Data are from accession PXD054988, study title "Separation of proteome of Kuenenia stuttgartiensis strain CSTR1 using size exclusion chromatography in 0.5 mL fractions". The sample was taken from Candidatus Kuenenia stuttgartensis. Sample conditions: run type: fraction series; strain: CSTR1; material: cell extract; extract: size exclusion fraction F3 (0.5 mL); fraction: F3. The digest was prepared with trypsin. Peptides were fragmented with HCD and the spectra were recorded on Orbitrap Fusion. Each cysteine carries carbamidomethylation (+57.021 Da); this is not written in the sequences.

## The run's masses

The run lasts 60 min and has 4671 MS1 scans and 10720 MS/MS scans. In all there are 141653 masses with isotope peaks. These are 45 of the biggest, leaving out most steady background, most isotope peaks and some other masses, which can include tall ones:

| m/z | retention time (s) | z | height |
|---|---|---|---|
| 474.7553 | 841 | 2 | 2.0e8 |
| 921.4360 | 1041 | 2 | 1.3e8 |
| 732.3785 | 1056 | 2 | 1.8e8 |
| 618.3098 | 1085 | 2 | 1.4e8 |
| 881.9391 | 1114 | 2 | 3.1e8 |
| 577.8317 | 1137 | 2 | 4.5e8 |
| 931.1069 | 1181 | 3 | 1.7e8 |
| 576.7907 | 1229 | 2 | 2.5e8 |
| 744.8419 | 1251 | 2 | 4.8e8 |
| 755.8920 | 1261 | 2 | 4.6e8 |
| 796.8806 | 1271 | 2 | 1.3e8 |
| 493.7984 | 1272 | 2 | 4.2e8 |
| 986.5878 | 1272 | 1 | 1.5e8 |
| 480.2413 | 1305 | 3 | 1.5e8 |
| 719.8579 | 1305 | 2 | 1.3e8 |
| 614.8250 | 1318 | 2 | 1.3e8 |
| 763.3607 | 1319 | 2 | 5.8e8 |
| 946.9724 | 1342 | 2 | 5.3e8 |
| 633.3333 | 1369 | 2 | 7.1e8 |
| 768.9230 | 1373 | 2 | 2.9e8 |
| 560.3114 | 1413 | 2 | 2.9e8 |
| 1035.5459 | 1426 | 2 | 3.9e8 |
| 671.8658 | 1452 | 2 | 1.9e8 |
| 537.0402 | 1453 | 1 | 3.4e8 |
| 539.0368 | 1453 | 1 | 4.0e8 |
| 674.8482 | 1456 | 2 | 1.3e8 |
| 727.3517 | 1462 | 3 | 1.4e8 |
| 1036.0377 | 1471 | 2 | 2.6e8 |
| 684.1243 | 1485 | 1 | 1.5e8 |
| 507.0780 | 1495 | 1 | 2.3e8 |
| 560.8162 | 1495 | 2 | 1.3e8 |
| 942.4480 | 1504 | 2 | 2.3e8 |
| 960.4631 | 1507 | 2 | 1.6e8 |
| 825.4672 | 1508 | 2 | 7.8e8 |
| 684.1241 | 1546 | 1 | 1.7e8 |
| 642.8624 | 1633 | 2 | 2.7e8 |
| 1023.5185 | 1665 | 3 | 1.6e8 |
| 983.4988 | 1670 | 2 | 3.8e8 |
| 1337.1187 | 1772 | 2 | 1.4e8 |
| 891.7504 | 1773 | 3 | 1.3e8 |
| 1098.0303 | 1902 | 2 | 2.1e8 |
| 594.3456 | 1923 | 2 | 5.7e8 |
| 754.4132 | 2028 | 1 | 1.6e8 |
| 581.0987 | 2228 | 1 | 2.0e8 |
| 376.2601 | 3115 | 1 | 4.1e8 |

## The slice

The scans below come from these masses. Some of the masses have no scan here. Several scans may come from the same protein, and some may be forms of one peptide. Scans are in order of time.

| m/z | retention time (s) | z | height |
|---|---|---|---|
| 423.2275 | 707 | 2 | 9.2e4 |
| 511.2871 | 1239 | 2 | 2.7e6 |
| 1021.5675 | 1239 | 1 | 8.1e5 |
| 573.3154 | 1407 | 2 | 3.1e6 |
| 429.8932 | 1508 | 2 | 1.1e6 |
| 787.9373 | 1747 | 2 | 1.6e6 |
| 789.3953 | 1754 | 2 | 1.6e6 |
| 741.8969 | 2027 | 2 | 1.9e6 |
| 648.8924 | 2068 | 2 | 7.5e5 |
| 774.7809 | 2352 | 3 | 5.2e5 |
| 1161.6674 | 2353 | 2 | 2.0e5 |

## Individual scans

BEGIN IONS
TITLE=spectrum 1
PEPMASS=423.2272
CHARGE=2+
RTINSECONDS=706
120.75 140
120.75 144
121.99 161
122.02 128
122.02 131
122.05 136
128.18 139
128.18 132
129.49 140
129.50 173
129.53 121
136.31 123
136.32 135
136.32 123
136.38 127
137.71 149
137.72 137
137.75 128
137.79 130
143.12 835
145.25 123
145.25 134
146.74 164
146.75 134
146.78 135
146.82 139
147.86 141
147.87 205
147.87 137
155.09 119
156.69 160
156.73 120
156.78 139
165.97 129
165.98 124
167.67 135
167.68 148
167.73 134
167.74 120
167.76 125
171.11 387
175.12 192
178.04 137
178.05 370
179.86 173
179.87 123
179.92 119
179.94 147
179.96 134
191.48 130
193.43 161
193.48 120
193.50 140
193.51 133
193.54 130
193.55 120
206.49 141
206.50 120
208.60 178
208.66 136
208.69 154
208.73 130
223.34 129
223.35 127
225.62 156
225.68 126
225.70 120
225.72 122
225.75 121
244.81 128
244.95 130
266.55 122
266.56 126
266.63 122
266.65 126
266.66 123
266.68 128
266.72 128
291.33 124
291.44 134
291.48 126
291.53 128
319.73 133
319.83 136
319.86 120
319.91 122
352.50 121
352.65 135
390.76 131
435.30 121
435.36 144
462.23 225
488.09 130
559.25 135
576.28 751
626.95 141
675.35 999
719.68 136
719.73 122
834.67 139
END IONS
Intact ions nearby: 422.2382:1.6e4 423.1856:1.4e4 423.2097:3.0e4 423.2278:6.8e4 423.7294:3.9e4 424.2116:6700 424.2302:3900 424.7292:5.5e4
Peptide: AVVNSAER (0.65); another sequence or form (0.35)
Protein: Cell shape-determining protein MreB (mreB, Q1PZZ1, Kuenenia stuttgartiensis), if the peptide is right
Peaks accounted for:
175.12: y1
462.23: y4
576.28: y5
675.35: y6
171.11: b2
559.25: y5-NH3
143.12: a2

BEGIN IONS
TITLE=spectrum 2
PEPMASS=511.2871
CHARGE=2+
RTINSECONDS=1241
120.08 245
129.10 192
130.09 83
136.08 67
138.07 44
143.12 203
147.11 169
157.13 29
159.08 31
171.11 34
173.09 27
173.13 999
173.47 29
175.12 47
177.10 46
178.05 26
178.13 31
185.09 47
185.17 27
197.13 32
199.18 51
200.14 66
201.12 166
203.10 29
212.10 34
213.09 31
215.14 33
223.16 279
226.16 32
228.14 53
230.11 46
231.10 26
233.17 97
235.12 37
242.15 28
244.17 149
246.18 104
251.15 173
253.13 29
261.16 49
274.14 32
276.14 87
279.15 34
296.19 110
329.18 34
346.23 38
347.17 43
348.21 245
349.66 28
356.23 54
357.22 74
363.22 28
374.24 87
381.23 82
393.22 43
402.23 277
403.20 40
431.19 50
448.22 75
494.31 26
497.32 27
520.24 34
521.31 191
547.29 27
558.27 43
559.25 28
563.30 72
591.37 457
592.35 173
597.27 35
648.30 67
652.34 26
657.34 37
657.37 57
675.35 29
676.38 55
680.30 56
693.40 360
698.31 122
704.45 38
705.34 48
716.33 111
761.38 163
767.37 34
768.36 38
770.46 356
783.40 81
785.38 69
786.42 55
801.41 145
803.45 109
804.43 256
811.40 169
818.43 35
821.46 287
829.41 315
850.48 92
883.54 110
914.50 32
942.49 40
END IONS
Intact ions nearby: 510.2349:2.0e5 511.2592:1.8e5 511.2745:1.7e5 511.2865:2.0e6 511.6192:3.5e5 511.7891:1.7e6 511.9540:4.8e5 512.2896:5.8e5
Peptide: SIQTAFQVK (0.99)
Protein: Carbon monoxide dehydrogenase accessory protein CooC (cooC, A0A2C9CE12, Kuenenia stuttgartiensis)
Peaks accounted for:
147.11: y1
246.18: y2
374.24: y3
521.31: y4
261.16: y4 2+
592.35: y5
693.40: y6
821.46: y7
201.12: b2
329.18: b3
129.10: y1-H2O
130.09: y1-NH3
356.23: y3-H2O
357.22: y3-NH3
803.45: y7-H2O
804.43: y7-NH3
402.23: y7-H2O 2+
173.13: a2
347.17: int(AFQ)
448.22: int(QTAF)
120.08: imm(F)

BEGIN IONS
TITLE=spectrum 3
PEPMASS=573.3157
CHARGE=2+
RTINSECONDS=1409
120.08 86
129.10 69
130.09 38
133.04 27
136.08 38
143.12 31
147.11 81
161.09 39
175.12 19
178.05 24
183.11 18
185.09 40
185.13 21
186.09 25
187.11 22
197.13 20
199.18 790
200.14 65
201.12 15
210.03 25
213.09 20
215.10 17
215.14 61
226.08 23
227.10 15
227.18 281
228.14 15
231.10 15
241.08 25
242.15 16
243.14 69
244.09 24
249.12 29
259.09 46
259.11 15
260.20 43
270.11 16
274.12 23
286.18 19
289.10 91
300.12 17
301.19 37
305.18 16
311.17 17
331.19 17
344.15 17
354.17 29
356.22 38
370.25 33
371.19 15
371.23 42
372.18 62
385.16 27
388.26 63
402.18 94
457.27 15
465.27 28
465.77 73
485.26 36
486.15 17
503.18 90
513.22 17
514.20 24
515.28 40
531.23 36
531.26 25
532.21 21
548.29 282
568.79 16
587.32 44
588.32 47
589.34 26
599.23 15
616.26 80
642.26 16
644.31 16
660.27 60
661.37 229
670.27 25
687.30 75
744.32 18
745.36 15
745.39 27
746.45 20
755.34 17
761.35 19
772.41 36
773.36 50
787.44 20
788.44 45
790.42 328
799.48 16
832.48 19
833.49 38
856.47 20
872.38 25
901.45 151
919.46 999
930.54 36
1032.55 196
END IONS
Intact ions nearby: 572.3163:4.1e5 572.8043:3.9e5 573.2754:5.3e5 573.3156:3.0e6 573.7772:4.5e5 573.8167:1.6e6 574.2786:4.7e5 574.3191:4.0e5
Peptide: LLEEICQIK (0.99)
Protein: Carbon monoxide dehydrogenase accessory protein CooC (cooC, A0A2C9CE12, Kuenenia stuttgartiensis)
Peaks accounted for:
147.11: y1
260.20: y2
388.26: y3
548.29: y4
661.37: y5
331.19: y5 2+
790.42: y6
919.46: y7
1032.55: y8
227.18: b2
356.22: b3
485.26: b4
129.10: y1-H2O
130.09: y1-NH3
370.25: y3-H2O
371.23: y3-NH3
531.26: y4-NH3
772.41: y6-H2O
901.45: y7-H2O
199.18: a2
457.27: a4
215.14: int(LE-CO)
231.10: int(EE-CO)
241.08: int(EE-H2O)
242.15: int(QI)
243.14: int(LE)
259.09: int(EE)
274.12: int(IC)
289.10: int(CQ)
354.17: int(LEE-H2O)
372.18: int(LEE)
402.18: int(ICQ)
531.23: int(EICQ)
532.21: int(EEIC)
133.04: imm(C(cam))

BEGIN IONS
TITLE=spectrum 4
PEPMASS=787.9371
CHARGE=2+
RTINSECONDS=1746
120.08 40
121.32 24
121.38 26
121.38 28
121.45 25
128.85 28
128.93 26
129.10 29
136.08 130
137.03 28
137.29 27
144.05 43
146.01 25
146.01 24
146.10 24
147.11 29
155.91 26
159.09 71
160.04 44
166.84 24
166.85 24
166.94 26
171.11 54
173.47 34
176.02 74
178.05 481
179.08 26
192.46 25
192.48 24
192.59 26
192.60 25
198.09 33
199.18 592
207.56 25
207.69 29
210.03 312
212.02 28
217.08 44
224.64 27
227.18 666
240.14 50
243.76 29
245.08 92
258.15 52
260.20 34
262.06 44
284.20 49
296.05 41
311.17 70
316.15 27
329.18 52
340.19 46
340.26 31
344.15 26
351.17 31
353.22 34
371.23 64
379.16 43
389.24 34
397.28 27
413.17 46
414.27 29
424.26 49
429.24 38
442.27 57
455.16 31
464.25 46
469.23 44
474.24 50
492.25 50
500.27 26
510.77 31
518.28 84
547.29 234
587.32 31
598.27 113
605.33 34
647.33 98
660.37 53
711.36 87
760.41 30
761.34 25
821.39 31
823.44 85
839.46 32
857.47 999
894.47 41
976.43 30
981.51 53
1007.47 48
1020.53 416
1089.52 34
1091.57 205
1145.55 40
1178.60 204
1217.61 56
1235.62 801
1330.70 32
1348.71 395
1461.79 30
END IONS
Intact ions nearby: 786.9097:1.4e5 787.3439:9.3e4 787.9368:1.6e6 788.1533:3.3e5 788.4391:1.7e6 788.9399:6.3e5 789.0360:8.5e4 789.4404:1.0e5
Peptide: ILIGSAYPLEEELK (0.99)
Protein: Cell shape-determining protein MreB (mreB, Q1PZZ1, Kuenenia stuttgartiensis)
Peaks accounted for:
147.11: y1
260.20: y2
389.24: y3
518.28: y4
647.33: y5
760.41: y6
857.47: y7
429.24: y7 2+
1020.53: y8
510.77: y8 2+
1091.57: y9
1178.60: y10
1235.62: y11
1348.71: y12
1461.79: y13
227.18: b2
340.26: b3
397.28: b4
129.10: y1-H2O
371.23: y3-H2O
500.27: y4-H2O
839.46: y7-H2O
1217.61: y11-H2O
1330.70: y12-H2O
199.18: a2
171.11: int(IG)
240.14: int(IGS-H2O)
258.15: int(IGS)
284.20: int(LIG)
329.18: int(IGSA)
340.19: int(PLE)
379.16: int(GSAY)
469.23: int(PLEE)
598.27: int(PLEEE)
711.36: int(PLEEEL)
136.08: imm(Y)

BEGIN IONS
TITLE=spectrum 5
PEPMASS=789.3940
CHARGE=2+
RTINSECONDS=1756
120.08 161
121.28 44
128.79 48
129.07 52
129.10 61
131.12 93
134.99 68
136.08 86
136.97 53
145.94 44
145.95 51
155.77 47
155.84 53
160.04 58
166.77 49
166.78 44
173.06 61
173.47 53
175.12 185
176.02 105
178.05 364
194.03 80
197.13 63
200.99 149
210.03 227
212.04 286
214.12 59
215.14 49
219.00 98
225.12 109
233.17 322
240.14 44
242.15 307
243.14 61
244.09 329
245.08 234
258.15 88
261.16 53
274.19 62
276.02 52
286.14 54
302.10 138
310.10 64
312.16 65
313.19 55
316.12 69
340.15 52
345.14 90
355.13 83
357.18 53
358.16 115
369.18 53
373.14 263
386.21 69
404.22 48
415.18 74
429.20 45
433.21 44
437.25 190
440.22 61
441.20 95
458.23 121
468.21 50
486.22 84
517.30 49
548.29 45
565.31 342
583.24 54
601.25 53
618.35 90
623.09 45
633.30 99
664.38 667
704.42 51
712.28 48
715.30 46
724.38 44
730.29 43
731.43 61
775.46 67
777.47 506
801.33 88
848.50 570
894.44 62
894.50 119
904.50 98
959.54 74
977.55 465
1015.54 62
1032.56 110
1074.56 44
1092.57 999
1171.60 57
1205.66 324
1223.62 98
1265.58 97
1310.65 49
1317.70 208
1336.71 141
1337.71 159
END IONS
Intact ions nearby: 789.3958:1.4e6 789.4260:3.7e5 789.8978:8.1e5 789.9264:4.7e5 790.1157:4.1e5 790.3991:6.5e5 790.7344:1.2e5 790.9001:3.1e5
Peptide: AGDELDEAIVQYVR (0.99)
Protein: Cell shape-determining protein MreB (mreB, Q1PZZ1, Kuenenia stuttgartiensis)
Peaks accounted for:
175.12: y1
274.19: y2
437.25: y3
565.31: y4
664.38: y5
777.47: y6
848.50: y7
977.55: y8
1092.57: y9
1205.66: y10
129.07: b2
244.09: b3
373.14: b4
486.22: b5
601.25: b6
730.29: b7
801.33: b8
548.29: y4-NH3
959.54: y8-H2O
1074.56: y9-H2O
355.13: b4-H2O
468.21: b5-H2O
583.24: b6-H2O
712.28: b7-H2O
345.14: a4
458.23: a5
173.06: int(GD)
215.14: int(EL-CO)
225.12: int(EL-H2O)
243.14: int(EL)
245.08: int(DE)
302.10: int(GDE)
316.12: int(DEA)
340.15: int(DEL-H2O)
358.16: int(DEL)
415.18: int(GDEL)
429.20: int(LDEA)
136.08: imm(Y)

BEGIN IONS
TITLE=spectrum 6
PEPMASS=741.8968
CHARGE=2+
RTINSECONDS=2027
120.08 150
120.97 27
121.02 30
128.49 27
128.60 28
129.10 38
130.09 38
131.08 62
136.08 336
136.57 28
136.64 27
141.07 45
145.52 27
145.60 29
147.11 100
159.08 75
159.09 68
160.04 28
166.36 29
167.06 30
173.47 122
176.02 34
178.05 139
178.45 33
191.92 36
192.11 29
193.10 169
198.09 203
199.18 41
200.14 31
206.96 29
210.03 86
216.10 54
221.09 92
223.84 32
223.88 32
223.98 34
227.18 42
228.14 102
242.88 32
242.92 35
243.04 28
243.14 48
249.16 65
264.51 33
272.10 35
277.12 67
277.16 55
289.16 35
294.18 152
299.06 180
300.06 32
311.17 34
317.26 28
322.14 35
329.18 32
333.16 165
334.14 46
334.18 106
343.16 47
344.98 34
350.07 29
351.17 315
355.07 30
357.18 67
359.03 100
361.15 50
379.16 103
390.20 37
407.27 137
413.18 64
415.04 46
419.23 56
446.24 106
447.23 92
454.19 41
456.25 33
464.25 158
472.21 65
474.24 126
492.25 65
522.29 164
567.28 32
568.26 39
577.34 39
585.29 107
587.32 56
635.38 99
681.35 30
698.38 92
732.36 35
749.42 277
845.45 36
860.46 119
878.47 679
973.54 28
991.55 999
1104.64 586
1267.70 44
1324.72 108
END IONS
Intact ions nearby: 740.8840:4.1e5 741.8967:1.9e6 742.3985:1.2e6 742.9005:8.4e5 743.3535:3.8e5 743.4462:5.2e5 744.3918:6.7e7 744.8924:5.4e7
Peptide: GTGYLLENLDLFK (0.99)
Protein: Cell shape-determining protein MreB (mreB, Q1PZZ1, Kuenenia stuttgartiensis)
Peaks accounted for:
147.11: y1
294.18: y2
407.27: y3
522.29: y4
635.38: y5
749.42: y6
878.47: y7
991.55: y8
1104.64: y9
1267.70: y10
1324.72: y11
159.08: b2
216.10: b3
379.16: b4
492.25: b5
129.10: y1-H2O
130.09: y1-NH3
277.16: y2-NH3
860.46: y7-H2O
973.54: y8-H2O
141.07: b2-H2O
198.09: b3-H2O
361.15: b4-H2O
474.24: b5-H2O
587.32: b6-H2O
131.08: a2
351.17: a4
464.25: a5
193.10: int(GY-CO)
199.18: int(LL-CO)
200.14: int(NL-CO)
221.09: int(GY)
227.18: int(LL)
228.14: int(NL)
243.14: int(LE)
322.14: int(TGY)
334.18: int(GYL)
343.16: int(NLD)
357.18: int(LEN)
456.25: int(NLDL)
472.21: int(ENLD)
120.08: imm(F)
136.08: imm(Y)

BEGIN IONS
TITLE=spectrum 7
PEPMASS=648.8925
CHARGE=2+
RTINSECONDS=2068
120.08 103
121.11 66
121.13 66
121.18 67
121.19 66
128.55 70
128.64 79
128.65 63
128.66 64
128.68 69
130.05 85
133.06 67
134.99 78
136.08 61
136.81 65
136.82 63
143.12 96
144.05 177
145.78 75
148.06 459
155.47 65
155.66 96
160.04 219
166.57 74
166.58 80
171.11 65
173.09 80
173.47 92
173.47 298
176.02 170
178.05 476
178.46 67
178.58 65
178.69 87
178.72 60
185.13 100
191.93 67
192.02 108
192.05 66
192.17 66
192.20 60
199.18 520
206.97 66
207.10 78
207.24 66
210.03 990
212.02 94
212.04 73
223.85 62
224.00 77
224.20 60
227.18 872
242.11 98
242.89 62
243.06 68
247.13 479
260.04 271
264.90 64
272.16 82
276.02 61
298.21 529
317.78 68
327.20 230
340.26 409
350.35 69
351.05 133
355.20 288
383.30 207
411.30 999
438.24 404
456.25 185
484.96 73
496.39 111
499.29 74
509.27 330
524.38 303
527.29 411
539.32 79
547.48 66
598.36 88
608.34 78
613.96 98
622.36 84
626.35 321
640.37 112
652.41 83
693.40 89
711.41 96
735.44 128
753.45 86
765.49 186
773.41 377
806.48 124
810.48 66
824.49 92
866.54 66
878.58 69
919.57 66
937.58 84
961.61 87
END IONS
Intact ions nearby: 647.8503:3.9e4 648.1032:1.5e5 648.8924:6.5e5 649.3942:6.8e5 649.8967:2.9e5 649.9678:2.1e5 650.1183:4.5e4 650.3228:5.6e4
Peptide: ILIAIPSGITAVE (0.99)
Protein: Cell shape-determining protein MreB (mreB, Q1PZZ1, Kuenenia stuttgartiensis)
Peaks accounted for:
148.06: y1
247.13: y2
773.41: y8
227.18: b2
340.26: b3
411.30: b4
524.38: b5
765.49: b8
878.58: b9
130.05: y1-H2O
961.61: b10-H2O
199.18: a2
383.30: a4
496.39: a5
242.11: int(PSG)
272.16: int(GIT)
298.21: int(LIA)
355.20: int(IPSG)
456.25: int(PSGIT)
527.29: int(PSGITA)

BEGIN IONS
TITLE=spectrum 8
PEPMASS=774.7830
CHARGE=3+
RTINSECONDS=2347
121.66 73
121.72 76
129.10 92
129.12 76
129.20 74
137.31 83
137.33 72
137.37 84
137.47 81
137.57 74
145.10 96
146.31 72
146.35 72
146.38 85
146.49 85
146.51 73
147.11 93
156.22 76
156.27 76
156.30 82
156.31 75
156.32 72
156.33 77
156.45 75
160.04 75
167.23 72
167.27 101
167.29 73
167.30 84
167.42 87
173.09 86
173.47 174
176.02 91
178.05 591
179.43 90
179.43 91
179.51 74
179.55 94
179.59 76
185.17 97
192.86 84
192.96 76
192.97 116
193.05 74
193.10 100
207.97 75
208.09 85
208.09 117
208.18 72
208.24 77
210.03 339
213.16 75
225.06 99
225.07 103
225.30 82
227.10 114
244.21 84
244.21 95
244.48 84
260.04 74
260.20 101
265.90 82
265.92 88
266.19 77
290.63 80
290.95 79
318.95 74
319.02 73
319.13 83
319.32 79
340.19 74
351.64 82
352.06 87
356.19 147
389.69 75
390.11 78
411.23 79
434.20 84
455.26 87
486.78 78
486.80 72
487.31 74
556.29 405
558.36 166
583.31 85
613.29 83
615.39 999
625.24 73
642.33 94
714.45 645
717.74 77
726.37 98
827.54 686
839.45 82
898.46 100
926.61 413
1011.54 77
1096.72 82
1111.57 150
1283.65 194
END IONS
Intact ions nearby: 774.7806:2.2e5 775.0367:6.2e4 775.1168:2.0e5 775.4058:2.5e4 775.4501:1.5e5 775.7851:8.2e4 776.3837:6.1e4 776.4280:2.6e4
Peptide: TAPELASDLLTNGLVLVGGGALIK (0.99)
Protein: Cell shape-determining protein MreB (mreB, Q1PZZ1, Kuenenia stuttgartiensis)
Peaks accounted for:
147.11: y1
260.20: y2
558.36: y6
615.39: y7
714.45: y8
827.54: y9
926.61: y10
1096.72: y12
173.09: b2
583.31: b6
898.46: b9
1011.54: b10
1283.65: b13
129.10: y1-H2O
145.10: a2
340.19: int(PEL)
411.23: int(APEL)
613.29: int(PELASD)

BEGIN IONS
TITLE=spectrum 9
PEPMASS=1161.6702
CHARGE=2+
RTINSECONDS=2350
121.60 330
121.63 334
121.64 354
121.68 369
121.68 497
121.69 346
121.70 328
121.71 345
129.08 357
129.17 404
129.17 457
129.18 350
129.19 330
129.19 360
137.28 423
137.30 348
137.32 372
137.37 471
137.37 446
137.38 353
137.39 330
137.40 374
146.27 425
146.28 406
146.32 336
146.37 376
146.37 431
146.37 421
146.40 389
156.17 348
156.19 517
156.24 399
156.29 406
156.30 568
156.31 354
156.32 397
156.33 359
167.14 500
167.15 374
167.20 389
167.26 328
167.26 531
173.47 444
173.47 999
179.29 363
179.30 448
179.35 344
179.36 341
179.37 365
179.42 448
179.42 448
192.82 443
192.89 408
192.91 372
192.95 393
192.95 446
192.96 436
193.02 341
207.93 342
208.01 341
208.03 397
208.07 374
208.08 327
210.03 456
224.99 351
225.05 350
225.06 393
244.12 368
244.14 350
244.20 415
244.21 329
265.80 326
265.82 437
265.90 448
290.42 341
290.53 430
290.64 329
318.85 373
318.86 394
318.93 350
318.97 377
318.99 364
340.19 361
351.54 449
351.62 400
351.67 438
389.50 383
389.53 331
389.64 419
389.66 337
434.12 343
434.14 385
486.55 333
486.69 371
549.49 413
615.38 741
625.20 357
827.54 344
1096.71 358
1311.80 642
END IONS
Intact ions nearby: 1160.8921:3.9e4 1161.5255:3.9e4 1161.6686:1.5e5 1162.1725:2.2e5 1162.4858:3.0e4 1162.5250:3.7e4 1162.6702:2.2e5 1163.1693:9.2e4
Same neutral mass as scan 8, at another charge and at about the same time. Shared peaks include that scan's y7, y9 and y12.
Peptide: TAPELASDLLTNGLVLVGGGALIK (0.60); another sequence or form (0.40)
Protein: Cell shape-determining protein MreB (mreB, Q1PZZ1, Kuenenia stuttgartiensis), if the peptide is right
Peaks accounted for:
615.38: y7
827.54: y9
1096.71: y12
1311.80: y14

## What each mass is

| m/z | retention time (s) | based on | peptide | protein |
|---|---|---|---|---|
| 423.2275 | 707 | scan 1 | AVVNSAER (uncertain) | mreB, if the peptide is right |
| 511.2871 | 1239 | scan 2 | SIQTAFQVK | cooC |
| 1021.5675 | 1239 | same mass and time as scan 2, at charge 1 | SIQTAFQVK | cooC |
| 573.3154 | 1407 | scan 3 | LLEEICQIK | cooC |
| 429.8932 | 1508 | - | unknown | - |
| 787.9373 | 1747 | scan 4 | ILIGSAYPLEEELK | mreB |
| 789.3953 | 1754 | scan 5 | AGDELDEAIVQYVR | mreB |
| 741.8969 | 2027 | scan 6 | GTGYLLENLDLFK | mreB |
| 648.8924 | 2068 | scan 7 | ILIAIPSGITAVE | mreB |
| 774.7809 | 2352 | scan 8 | TAPELASDLLTNGLVLVGGGALIK | mreB |
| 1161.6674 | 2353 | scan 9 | TAPELASDLLTNGLVLVGGGALIK (uncertain) | mreB, if the peptide is right |

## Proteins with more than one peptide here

- Scans 2 and 3: 2 peptides of Carbon monoxide dehydrogenase accessory protein CooC (cooC, A0A2C9CE12, Kuenenia stuttgartiensis). These scans cover residues 168-176 and 239-247 of its 257 residues.
- Scans 4, 5, 6, 7 and 8: 5 peptides of Cell shape-determining protein MreB (mreB, Q1PZZ1, Kuenenia stuttgartiensis). These scans cover residues 111-123, 191-204, 221-234, 279-302 and 329-341 of its 351 residues. Scans 1 and 9 may belong here too.